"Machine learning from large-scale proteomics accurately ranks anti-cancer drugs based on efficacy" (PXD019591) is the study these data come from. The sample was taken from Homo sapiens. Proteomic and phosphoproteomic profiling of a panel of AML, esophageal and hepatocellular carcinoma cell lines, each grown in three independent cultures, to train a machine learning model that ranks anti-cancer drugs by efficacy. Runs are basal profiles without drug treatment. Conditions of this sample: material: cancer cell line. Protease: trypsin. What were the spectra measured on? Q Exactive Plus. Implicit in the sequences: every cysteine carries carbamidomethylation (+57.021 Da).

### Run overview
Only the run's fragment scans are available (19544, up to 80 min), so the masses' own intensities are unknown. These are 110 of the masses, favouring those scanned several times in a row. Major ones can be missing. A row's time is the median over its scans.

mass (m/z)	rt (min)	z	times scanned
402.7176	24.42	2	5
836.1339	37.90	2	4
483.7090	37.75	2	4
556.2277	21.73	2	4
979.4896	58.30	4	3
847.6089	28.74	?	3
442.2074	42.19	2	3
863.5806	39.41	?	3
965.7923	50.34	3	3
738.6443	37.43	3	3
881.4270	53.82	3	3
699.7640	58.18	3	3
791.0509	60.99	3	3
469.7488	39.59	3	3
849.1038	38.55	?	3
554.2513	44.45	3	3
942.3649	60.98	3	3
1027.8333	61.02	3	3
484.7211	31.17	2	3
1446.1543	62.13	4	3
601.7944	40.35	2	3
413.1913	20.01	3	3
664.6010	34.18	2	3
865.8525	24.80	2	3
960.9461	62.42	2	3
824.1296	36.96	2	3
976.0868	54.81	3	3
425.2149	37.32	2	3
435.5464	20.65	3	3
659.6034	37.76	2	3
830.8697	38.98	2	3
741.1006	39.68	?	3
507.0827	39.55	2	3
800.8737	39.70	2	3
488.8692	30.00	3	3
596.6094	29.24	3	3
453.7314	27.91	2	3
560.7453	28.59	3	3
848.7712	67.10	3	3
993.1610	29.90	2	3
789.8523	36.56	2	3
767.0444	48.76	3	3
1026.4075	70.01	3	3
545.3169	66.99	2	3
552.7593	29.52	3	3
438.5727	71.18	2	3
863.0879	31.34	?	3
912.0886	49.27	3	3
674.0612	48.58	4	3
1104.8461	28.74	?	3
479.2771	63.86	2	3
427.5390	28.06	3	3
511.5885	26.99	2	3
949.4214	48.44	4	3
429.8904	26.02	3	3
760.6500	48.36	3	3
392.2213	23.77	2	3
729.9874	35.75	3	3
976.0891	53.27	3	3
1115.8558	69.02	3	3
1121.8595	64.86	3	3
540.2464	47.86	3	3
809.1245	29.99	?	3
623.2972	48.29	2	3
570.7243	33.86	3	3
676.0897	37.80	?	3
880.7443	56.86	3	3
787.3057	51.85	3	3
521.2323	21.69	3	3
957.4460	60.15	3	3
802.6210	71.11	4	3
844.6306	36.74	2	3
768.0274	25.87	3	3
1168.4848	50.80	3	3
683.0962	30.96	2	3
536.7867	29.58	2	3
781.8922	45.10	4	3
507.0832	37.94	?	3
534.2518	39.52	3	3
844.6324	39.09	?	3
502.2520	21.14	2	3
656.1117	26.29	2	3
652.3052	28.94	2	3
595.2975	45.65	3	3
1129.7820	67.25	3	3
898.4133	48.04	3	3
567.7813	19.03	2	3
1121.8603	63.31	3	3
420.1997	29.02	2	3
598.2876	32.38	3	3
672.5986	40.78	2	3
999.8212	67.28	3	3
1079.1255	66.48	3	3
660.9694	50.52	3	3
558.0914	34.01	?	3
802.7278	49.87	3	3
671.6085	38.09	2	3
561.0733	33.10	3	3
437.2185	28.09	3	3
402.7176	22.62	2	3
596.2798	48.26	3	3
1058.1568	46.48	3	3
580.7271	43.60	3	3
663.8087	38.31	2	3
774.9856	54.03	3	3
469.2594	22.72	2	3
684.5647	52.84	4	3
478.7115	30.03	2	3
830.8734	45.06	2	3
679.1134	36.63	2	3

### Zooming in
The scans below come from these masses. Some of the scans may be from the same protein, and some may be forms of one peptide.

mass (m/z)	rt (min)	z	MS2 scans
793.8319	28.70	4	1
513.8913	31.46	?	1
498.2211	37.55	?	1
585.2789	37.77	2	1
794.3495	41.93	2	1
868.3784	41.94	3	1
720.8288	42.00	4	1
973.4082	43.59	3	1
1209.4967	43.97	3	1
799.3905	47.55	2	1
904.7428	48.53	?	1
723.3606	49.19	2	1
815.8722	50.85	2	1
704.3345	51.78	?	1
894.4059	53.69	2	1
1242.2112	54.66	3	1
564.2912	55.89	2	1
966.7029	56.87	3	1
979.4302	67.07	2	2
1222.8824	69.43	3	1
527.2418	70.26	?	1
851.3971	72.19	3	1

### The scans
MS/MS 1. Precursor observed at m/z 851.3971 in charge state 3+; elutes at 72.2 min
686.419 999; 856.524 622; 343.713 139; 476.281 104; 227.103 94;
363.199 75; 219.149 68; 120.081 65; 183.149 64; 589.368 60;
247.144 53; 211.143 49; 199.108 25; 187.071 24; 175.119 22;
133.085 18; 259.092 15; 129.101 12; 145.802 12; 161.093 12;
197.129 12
Candidate sequences:
1. VFPEPTES[Phospho]GDEGEELGLPLLSTR (low, 55%)
2. VFPEPT[Phospho]ESGDEGEELGLPLLSTR (very low, 35%)
Labelled peaks for the first candidate: y1 (175.119), y3 (363.199), y4 (476.281), y5 (589.368), y6 (686.419), y6 2+ (343.713), y8 (856.524), b2 (247.144), a2 (219.149), int LP-CO (183.149), int EG (187.071), int PT (199.108), int LP (211.143), int PE (227.103), int EE (259.092), imm. F (120.081)

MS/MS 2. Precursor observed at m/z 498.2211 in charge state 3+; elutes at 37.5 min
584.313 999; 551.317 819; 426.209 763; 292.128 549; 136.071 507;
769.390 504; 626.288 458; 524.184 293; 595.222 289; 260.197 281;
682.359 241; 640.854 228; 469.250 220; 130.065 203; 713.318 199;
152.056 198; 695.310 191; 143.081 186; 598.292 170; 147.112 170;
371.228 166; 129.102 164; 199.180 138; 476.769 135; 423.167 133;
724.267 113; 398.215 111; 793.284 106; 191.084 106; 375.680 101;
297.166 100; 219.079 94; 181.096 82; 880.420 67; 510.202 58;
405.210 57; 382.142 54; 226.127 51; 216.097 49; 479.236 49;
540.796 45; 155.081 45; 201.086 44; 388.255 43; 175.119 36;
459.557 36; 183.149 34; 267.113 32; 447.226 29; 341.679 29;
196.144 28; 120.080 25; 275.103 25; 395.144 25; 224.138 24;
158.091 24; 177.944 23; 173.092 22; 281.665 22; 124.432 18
Candidate sequences:
1. S[Phospho]RAEAESMYQIK (high, 99%)
Labelled peaks: y1 (147.112), y2 (260.197), y3 (388.255), y4 (551.317), y5 (682.359), y5 2+ (341.679), y6 (769.390), b3 (395.144), b4 (524.184), b5 (595.222), b6 (724.267), y1-H2O (129.102), y3-NH3 (371.228), y7-H2O (880.420), b2-H3PO4 (226.127), b3-H3PO4 (297.166), b4-H3PO4 (426.209), b6-H3PO4 (626.288), b7-H3PO4 (713.318), b7-H2O (793.284), int AE-CO (173.092), int SM-CO (191.084), int AE (201.086), int SM (219.079), int YQ (292.128), int SMY (382.142), int YQI (405.210), int MYQ (423.167), int SMYQ (510.202)

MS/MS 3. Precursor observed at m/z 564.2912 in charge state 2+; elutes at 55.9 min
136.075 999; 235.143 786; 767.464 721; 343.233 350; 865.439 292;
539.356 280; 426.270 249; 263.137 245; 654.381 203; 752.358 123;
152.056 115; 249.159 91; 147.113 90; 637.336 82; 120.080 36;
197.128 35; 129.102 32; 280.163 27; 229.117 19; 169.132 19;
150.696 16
Candidate sequences:
1. VYLDLT[Phospho]PVK (high, 99%)
Labelled peaks: y1 (147.113), y3 (343.233), y5 (637.336), y6 (752.358), y7 (865.439), b2 (263.137), y1-H2O (129.102), y4-H3PO4 (426.270), y5-H3PO4 (539.356), y6-H3PO4 (654.381), y7-H3PO4 (767.464), a2 (235.143), int PV-CO (169.132), int PV (197.128), int LD (229.117), imm. Y (136.075)

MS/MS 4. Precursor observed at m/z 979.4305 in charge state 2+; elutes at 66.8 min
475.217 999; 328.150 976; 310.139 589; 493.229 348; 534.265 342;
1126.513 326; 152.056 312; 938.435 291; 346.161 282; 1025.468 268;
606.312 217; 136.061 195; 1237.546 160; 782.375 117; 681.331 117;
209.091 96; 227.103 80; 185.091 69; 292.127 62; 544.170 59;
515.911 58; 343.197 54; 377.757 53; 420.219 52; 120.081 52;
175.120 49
Candidate sequences:
1. [Acetyl]-TTTFLQTSSS[Phospho]TFGGGSTR (low, 50%)
2. [Acetyl]-TTTFLQTSS[Phospho]STFGGGSTR (low, 40%)
Labelled peaks for the first candidate: y1 (175.120), y4 (420.219), y6 (534.265), y7 (681.331), y8 (782.375), b3 (346.161), b4 (493.229), b5 (606.312), y10-H3PO4 (938.435), y11-H3PO4 (1025.468), y12-H3PO4 (1126.513), b2-H2O (227.103), b3-H2O (328.150), b4-H2O (475.217), int LQT (343.197), imm. F (120.081)

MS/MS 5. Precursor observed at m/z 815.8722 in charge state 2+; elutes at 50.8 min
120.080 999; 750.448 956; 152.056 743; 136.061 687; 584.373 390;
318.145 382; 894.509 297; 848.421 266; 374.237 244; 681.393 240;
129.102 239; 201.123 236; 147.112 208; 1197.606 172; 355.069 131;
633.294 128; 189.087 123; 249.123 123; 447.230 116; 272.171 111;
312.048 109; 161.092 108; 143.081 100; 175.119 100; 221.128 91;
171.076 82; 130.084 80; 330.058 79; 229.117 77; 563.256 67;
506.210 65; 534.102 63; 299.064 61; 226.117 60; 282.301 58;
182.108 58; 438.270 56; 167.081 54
Candidate sequences: unassigned

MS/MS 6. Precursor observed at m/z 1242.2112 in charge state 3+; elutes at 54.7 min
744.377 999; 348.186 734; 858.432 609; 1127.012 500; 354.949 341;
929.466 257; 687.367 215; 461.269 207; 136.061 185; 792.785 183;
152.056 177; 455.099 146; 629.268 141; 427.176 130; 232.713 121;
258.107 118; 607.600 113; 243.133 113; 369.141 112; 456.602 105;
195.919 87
Candidate sequences:
1. IEEQELSENTSLPAEEANGSLS[Phospho]EEEANGPELGSGK (very low, 15%)
2. IEEQELSENTS[Phospho]LPAEEANGSLSEEEANGPELGSGK (very low, 15%)
3. IEEQELSENTSLPAEEANGS[Phospho]LSEEEANGPELGSGK (very low, 15%)
4. IEEQELS[Phospho]ENTSLPAEEANGSLSEEEANGPELGSGK (very low, 10%)
Labelled peaks for the first candidate: y4 (348.186), y5 (461.269), y7 (687.367), y8 (744.377), y9 (858.432), y10 (929.466), b2 (243.133), b5 (629.268), int EQ (258.107)

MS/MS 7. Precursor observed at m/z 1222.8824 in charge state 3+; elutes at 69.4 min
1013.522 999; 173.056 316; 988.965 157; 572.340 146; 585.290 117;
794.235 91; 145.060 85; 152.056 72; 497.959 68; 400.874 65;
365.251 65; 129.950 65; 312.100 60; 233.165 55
Candidate sequences: no peptide assigned

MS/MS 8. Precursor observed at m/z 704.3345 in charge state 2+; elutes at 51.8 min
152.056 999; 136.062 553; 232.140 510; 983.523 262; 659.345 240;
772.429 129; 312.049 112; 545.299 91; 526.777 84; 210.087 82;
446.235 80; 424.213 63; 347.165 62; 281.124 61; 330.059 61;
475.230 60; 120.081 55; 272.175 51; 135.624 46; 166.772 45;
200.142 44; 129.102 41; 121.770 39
Candidate sequences:
1. SGIS[Phospho]PNLNVVDGR (high, 98%)
Labelled peaks: y2 (232.140), y3 (347.165), y4 (446.235), y5 (545.299), y6 (659.345), y7 (772.429), y9 (983.523), y10-H3PO4 2+ (526.777)

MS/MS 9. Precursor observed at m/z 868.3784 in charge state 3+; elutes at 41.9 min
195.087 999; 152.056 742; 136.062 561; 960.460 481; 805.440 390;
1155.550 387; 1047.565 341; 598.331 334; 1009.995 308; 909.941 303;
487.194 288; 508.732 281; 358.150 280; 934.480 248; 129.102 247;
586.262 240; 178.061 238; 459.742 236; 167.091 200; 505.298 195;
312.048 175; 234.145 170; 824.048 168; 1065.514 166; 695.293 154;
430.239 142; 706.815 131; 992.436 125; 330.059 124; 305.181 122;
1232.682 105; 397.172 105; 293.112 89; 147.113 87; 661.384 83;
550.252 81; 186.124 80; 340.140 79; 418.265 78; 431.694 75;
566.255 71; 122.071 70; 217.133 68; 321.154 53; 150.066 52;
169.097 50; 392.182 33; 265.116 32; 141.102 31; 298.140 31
Candidate sequences:
1. KKEAEEEDEELS[Phospho]NFAY[Phospho]LLASK (fairly high, 90%)
Labelled peaks: y1 (147.113), y2 (234.145), y3 (305.181), y4 (418.265), b2 2+ (129.102)

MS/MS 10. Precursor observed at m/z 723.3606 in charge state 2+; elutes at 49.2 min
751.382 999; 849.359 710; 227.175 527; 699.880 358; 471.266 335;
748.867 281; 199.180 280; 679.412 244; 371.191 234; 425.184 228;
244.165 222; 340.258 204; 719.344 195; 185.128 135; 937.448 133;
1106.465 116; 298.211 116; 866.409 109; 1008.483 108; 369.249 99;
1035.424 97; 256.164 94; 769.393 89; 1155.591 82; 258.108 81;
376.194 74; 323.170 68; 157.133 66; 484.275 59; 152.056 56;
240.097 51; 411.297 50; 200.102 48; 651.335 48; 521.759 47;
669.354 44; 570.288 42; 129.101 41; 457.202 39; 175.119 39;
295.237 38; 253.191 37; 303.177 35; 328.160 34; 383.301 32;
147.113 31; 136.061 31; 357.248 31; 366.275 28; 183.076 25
Candidate sequences:
1. LLLAADPGGS[Phospho]PAQR (high, 99%)
Labelled peaks: y1 (175.119), y2 (303.177), y4 (471.266), y8 (849.359), y8 2+ (425.184), y10 (1035.424), y11 (1106.465), b2 (227.175), b3 (340.258), b4 (411.297), y8-H3PO4 (751.382), y8-H3PO4 2+ (376.194), y9-H3PO4 (866.409), y10-H3PO4 (937.448), y11-H3PO4 (1008.483), a2 (199.180), a4 (383.301), int LA-CO (157.133), int LA (185.128), int AQ (200.102), int LAA (256.164), int AAD (258.108), int LLA (298.211), int LLAA (369.249), int LAAD (371.191)

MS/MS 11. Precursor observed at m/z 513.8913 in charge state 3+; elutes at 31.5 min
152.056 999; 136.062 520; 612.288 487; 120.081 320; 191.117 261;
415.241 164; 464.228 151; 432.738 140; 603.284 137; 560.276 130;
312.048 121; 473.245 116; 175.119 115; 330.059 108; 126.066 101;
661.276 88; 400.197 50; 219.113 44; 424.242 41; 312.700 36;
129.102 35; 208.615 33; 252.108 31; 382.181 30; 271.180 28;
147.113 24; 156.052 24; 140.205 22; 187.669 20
Candidate sequences:
1. AFSSRS[Phospho]YTSGPGSR (very low, 25%)
2. AFSS[Phospho]RSYTSGPGSR (very low, 25%)
3. AFSSRSYT[Phospho]SGPGSR (very low, 20%)
4. AFS[Phospho]SRSYTSGPGSR (very low, 15%)
Labelled peaks for the first candidate: y1 (175.119), y4 2+ (208.615), y5 (473.245), y6 (560.276), y12 2+ (661.276), b2 (219.113), y12-H3PO4 2+ (612.288), a2 (191.117), imm. F (120.081)

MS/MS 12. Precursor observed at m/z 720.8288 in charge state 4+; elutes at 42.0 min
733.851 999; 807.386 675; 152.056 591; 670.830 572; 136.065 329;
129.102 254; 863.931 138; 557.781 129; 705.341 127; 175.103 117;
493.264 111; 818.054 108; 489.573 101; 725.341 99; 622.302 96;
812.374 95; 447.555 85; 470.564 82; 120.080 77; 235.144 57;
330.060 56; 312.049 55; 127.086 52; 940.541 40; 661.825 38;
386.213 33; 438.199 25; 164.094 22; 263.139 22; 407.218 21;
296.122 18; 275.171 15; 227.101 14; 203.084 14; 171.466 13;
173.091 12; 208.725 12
Candidate sequences:
1. AMKPPGGESSNLFGS[Phospho]PEEATPSSRPNR (fairly high, 90%)
Labelled peaks: y3 (386.213), y7 2+ (407.218), y9 2+ (493.264), y10 2+ (557.781), y11 2+ (622.302), y12 2+ (670.830), y12 3+ (447.555), b2 (203.084), y12-H2O 2+ (661.825), y13-H3PO4 2+ (705.341), y14-H3PO4 2+ (733.851), y15-H3PO4 2+ (807.386), y16-H3PO4 2+ (863.931), int AT (173.091), int PE (227.101), int PPGGE (438.199), imm. F (120.080)

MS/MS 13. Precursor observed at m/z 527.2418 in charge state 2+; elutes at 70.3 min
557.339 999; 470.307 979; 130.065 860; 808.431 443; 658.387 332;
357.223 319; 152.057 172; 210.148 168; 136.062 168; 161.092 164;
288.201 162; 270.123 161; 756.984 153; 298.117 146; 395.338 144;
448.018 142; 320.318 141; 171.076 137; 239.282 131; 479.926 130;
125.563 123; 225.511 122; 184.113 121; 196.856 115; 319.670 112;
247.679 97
Candidate sequences:
1. [Gln->pyro-Glu]-QWTSLS[Phospho]LR (fairly high, 90%)
Labelled peaks: y2 (288.201), b2 (298.117), y3-H3PO4 (357.223), y4-H3PO4 (470.307), y5-H3PO4 (557.339), y6-H3PO4 (658.387), a2 (270.123)

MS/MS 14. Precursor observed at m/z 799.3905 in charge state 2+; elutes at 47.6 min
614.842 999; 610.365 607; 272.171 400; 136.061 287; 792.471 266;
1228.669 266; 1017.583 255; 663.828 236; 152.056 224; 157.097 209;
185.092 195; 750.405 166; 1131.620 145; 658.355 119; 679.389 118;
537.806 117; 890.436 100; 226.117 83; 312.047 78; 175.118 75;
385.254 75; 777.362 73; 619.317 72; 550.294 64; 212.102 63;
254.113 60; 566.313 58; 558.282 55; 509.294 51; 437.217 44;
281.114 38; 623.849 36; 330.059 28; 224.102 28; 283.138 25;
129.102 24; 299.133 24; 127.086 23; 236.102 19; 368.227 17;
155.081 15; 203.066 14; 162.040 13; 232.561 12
Candidate sequences:
1. SPSPGGPQLS[Phospho]PQLPR (high, 99%)
Labelled peaks: y1 (175.118), y2 (272.171), y3 (385.254), y5 (610.365), y6 (777.362), y9 2+ (558.282), y12 2+ (663.828), b2 (185.092), y3-NH3 (368.227), y6-H3PO4 (679.389), y7-H3PO4 (792.471), y7-NH3 2+ (437.217), y9-H3PO4 (1017.583), y9-H3PO4 2+ (509.294), y10-H3PO4 2+ (537.806), y11-H3PO4 (1131.620), y11-H3PO4 2+ (566.313), y12-H3PO4 (1228.669), y12-H3PO4 2+ (614.842), y13-H3PO4 2+ (658.355), b3-H2O (254.113), a2 (157.097), precursor-H3PO4 2+ (750.405), int PG-CO (127.086), int PG (155.081), int PGG (212.102), int PQ (226.117), int GPQ (283.138), int SPGG (299.133), int PGGPQL (550.294)

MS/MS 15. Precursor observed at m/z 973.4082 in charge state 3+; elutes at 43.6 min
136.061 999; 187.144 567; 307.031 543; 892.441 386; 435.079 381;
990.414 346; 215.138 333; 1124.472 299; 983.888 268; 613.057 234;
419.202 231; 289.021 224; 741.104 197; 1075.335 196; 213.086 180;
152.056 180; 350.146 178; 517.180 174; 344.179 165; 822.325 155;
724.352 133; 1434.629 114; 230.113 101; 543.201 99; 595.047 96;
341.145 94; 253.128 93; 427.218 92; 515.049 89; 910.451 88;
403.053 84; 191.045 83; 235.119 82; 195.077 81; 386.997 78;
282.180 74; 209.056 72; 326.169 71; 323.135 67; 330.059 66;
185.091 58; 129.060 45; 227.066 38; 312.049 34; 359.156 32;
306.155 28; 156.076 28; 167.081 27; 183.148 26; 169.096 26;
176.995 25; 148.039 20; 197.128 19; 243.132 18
Candidate sequences:
1. TLETQPLAPDCCPSDQDPAPAHPS[Phospho]PH (fairly high, 90%)
Labelled peaks: y1 (156.076), y2 (253.128), y4 (517.180), y7 (822.325), y9 (990.414), b2 (215.138), b3 (344.179), y2-H2O (235.119), y4-H3PO4 (419.202), y7-H3PO4 (724.352), y9-H3PO4 (892.441), y14-H3PO4 (1434.629), y18-H3PO4 2+ (983.888), y21-H3PO4 2+ (1124.472), b2-H2O (197.128), b3-H2O (326.169), b4-H2O (427.218), a2 (187.144), int PS-H2O (167.081), int AP (169.096), int PS (185.091), int PD (213.086), int TQ (230.113), int LE (243.132), int PLA (282.180), int PAH (306.155), int QDP (341.145), int ETQ (359.156), int PSDQD (543.201)

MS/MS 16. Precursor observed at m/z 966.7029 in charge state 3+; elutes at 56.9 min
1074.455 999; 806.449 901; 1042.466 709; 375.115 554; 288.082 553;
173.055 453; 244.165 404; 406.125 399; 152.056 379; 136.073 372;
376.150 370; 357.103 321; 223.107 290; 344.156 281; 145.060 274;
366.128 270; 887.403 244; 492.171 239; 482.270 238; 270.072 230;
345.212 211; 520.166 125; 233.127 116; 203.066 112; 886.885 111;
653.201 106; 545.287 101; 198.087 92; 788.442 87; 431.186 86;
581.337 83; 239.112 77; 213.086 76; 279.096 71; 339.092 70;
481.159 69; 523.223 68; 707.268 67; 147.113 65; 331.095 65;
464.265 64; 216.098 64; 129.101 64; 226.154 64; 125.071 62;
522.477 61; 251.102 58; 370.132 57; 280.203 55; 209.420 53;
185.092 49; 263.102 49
Candidate sequences:
1. DGDSYDPYDFS[Phospho]DTEEEM[Oxidation]PQVHTPK (low, 55%)
2. DGDSYDPYDFSDT[Phospho]EEEM[Oxidation]PQVHTPK (very low, 35%)
Labelled peaks for the first candidate: y1 (147.113), y2 (244.165), y3 (345.212), y4 (482.270), y5 (581.337), y7 (806.449), b2 (173.055), b3 (288.082), b4 (375.115), b6 (653.201), y1-H2O (129.101), y2-H2O (226.154), y4-H2O (464.265), y4-NH3 2+ (233.127), y7-H2O (788.442), y15-H3PO4 2+ (886.885), y18-H3PO4 2+ (1074.455), b3-H2O (270.072), b4-H2O (357.103), b5-H2O (520.166), a2 (145.060), int DP-CO (185.092), int DS (203.066), int DP (213.086), int SY-CO (223.107), int HT (239.112), int SY (251.102), int DF (263.102), int YD (279.096), int DSY (366.128), int YDP (376.150), int EEM[Oxidation] (406.125), int DSYD (481.159), imm. Y (136.073)

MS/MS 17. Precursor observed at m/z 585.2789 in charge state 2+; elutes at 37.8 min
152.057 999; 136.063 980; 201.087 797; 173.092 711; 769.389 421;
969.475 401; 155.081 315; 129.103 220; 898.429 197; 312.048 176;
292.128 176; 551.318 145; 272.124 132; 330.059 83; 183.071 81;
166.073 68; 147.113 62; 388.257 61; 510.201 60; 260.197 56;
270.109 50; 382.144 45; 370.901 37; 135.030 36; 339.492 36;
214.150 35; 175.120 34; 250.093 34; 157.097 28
Compared with scan 2, this peptide measures about 323.10 Da lighter. Recurring here: that scan's y1, y2, y3, y4 and y6. Moved by the same mass: that scan's b4 to 201.087 (b2 here), b5 to 272.124 (b3 here).
Candidate sequences:
1. AEAESMYQIK (high, 99%)
Labelled peaks: y1 (147.113), y2 (260.197), y3 (388.257), y4 (551.318), y6 (769.389), y7 (898.429), y8 (969.475), b2 (201.087), b3 (272.124), y1-H2O (129.103), a2 (173.092), int YQ (292.128), int SMY (382.144), int SMYQ (510.201)

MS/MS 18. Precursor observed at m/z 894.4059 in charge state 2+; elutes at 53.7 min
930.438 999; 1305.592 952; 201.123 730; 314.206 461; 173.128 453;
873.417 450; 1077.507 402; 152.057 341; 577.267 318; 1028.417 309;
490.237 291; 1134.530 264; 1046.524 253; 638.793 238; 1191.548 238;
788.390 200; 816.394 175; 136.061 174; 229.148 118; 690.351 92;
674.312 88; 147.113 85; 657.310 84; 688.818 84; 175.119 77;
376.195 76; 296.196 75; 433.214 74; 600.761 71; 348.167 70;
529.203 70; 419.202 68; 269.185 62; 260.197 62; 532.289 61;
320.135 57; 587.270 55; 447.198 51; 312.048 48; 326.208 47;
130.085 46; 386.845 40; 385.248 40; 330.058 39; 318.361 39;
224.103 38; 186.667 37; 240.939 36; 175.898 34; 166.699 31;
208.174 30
Candidate sequences:
1. SLLAGGGGFGGGS[Phospho]LSGGGGSR (high, 99%)
Labelled peaks: y1 (175.119), y4 (376.195), y5 (433.214), y6 (490.237), y7 (577.267), y8 (690.351), y12 (1028.417), b2 (201.123), b3 (314.206), b4 (385.248), y10-H3PO4 (816.394), y11-H3PO4 (873.417), y12-H3PO4 (930.438), y13-H3PO4 (1077.507), y14-H3PO4 (1134.530), y15-H3PO4 (1191.548), y17-H3PO4 (1305.592), y18-H3PO4 2+ (688.818), b3-H2O (296.196), a2 (173.128)

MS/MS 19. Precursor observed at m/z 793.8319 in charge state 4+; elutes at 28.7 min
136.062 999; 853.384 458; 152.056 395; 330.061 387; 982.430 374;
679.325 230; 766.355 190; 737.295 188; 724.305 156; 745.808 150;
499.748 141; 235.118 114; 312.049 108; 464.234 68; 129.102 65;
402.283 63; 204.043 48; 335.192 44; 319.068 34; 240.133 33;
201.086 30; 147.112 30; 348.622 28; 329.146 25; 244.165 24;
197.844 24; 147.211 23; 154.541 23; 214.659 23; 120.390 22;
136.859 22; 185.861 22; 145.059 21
Candidate sequences:
1. GSLT[Phospho]PHPAACDKDGQTDSAAEESSSQETSK with an M+1 precursor (low, 50%)
2. GSLTPHPAACDKDGQTDS[Phospho]AAEESSSQETSK with an M+1 precursor (very low, 25%)
3. GSLTPHPAACDKDGQT[Phospho]DSAAEESSSQETSK with an M+1 precursor (very low, 10%)
4. GS[Phospho]LTPHPAACDKDGQTDSAAEESSSQETSK with an M+1 precursor (very low, 5%)
Labelled peaks for the first candidate: y1 (147.112), y3 (335.192), y4 (464.234), y6 (679.325), y7 (766.355), y8 (853.384), y9 (982.430), b2 (145.059), y1-H2O (129.102), b3-H2O (240.133)

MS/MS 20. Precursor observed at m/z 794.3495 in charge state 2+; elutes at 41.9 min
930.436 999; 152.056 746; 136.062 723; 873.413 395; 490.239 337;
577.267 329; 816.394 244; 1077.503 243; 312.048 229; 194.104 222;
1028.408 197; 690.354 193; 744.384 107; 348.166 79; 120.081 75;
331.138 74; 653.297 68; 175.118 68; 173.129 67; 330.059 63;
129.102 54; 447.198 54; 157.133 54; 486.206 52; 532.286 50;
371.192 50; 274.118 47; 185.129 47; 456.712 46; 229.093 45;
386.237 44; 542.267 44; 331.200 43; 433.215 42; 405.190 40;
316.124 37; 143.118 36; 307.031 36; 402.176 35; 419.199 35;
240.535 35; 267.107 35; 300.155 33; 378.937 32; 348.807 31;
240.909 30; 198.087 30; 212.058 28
Relative to scan 18, this peptide measures about 200.11 Da lighter. Shared peaks include scan 18's y1, y5, y6, y7, y8 and y12. Shifted by that mass: that scan's b4 to 185.129 (b2 here).
Candidate sequences:
1. LAGGGGFGGGS[Phospho]LSGGGGSR (high, 99%)
Labelled peaks: y1 (175.118), y5 (433.215), y6 (490.239), y7 (577.267), y8 (690.354), y11 2+ (486.206), y12 (1028.408), b2 (185.129), y10-H3PO4 (816.394), y11-H3PO4 (873.413), y12-H3PO4 (930.436), y13-H3PO4 (1077.503), y17-H3PO4 2+ (653.297), b7-H2O (542.267), a2 (157.133), int GGGG (229.093), imm. F (120.081)

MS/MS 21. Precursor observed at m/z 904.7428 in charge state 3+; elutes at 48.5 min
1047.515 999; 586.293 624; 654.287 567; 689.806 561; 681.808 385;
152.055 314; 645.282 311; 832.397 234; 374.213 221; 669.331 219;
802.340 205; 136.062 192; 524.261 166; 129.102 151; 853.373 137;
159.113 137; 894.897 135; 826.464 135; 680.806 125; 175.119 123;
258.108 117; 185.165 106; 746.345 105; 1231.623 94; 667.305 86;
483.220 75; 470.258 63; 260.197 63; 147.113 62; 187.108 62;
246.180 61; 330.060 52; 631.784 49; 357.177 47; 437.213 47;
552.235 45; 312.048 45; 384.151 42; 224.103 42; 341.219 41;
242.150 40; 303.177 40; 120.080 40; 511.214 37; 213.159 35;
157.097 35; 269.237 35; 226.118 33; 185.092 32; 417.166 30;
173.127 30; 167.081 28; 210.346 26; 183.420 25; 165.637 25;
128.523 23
Candidate sequences:
1. VIQEVSGLPSEGASEGNQYT[Phospho]PDAQR (fairly high, 90%)
Labelled peaks: y1 (175.119), y2 (303.177), y3 (374.213), y5 (586.293), b2 (213.159), b3 (341.219), b4 (470.258), b8 (826.464), y6-H3PO4 (669.331), y7-H3PO4 (832.397), y17-H3PO4 2+ (894.897), a2 (185.165), int EGA (258.108), int QEV (357.177)

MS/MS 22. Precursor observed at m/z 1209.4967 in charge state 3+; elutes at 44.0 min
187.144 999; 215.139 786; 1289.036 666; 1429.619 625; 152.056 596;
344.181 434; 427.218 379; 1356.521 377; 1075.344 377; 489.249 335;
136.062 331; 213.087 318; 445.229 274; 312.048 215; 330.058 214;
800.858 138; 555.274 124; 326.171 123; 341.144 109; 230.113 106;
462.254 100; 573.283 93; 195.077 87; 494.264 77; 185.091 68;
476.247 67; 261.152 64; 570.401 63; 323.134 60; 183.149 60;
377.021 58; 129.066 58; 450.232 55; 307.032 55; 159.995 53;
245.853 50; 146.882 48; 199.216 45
Candidate sequences:
1. TLETQPLAPDCCPSDQDPAPAHPS[Phospho]PHAS[Phospho]PMNK (low, 60%)
Labelled peaks: y2 (261.152), y4 (489.249), b2 (215.139), b3 (344.181), b4 (445.229), b5 (573.283), y15-H3PO4 2+ (800.858), b3-H2O (326.171), b4-H2O (427.218), b5-H2O (555.274), a2 (187.144), int PS (185.091), int PD (213.087), int TQ (230.113), int QDP (341.144), int PLAPD (494.264)

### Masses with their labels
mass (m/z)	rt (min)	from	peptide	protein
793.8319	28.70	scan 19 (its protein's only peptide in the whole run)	GSLT[Phospho]PHPAACDKDGQTDSAAEESSSQETSK with an M+1 precursor (site uncertain)	BRPF1 (rests on one peptide)
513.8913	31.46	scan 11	AFSSRS[Phospho]YTSGPGSR (site uncertain)	KRT8 (or a close relative)
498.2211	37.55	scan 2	S[Phospho]RAEAESMYQIK	KRT8 (or a close relative)
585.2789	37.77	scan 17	AEAESMYQIK	KRT8 (or a close relative)
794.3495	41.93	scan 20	LAGGGGFGGGS[Phospho]LSGGGGSR	KRT15 (or a close relative), a contaminant
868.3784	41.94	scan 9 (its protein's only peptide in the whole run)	KKEAEEEDEELS[Phospho]NFAY[Phospho]LLASK	NUTM1 (rests on one peptide)
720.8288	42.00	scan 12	AMKPPGGESSNLFGS[Phospho]PEEATPSSRPNR	JPT2
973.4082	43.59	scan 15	TLETQPLAPDCCPSDQDPAPAHPS[Phospho]PH	WRAP53
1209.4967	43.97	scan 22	TLETQPLAPDCCPSDQDPAPAHPS[Phospho]PHAS[Phospho]PMNK (uncertain)	WRAP53, if the peptide is right
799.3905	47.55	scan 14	SPSPGGPQLS[Phospho]PQLPR	NCKAP5L
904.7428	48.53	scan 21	VIQEVSGLPSEGASEGNQYT[Phospho]PDAQR	AFAP1L2
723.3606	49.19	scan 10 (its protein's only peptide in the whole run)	LLLAADPGGS[Phospho]PAQR	ATAT1 (rests on one peptide)
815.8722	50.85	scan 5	not assigned	-
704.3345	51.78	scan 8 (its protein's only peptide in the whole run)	SGIS[Phospho]PNLNVVDGR	SASS6 (rests on one peptide)
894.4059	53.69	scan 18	SLLAGGGGFGGGS[Phospho]LSGGGGSR	KRT15 (or a close relative), a contaminant
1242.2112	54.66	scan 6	IEEQELSENTSLPAEEANGSLS[Phospho]EEEANGPELGSGK (only a guess)	WRAP53, if the peptide is right
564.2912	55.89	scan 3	VYLDLT[Phospho]PVK	AFAP1L2
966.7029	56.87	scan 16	DGDSYDPYDFS[Phospho]DTEEEM[Oxidation]PQVHTPK (site uncertain)	MCM3
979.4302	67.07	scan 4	[Acetyl]-TTTFLQTSSS[Phospho]TFGGGSTR (site uncertain)	KRT15 (or a close relative), a contaminant
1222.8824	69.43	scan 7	not assigned	-
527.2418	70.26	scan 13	[Gln->pyro-Glu]-QWTSLS[Phospho]LR	LIMA1
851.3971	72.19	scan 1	VFPEPTES[Phospho]GDEGEELGLPLLSTR (site uncertain)	WRAP53

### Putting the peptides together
- Scans 1 and 15: 2 peptides of Telomerase Cajal body protein 1 (WRAP53, Q9BUR4). These scans cover residues 3-28 and 484-506 of its 548 residues. Scans 6 and 22 may belong here too.
- Scans 2, 11 and 17: 3 peptides of Keratin, type II cytoskeletal 8 (KRT8, P05787). These scans cover residues 19-32 and 274-285 of its 483 residues.
- Scans 3 and 21: 2 peptides of Actin filament-associated protein 1-like 2 (AFAP1L2, Q8N4X5). These scans cover residues 265-289 and 536-544 of its 818 residues.
- Scans 4, 18 and 20: 3 peptides of Keratin, type I cytoskeletal 15 (KRT15, P19012), a common contaminant. These scans cover residues 2-19 and 22-42 of its 456 residues.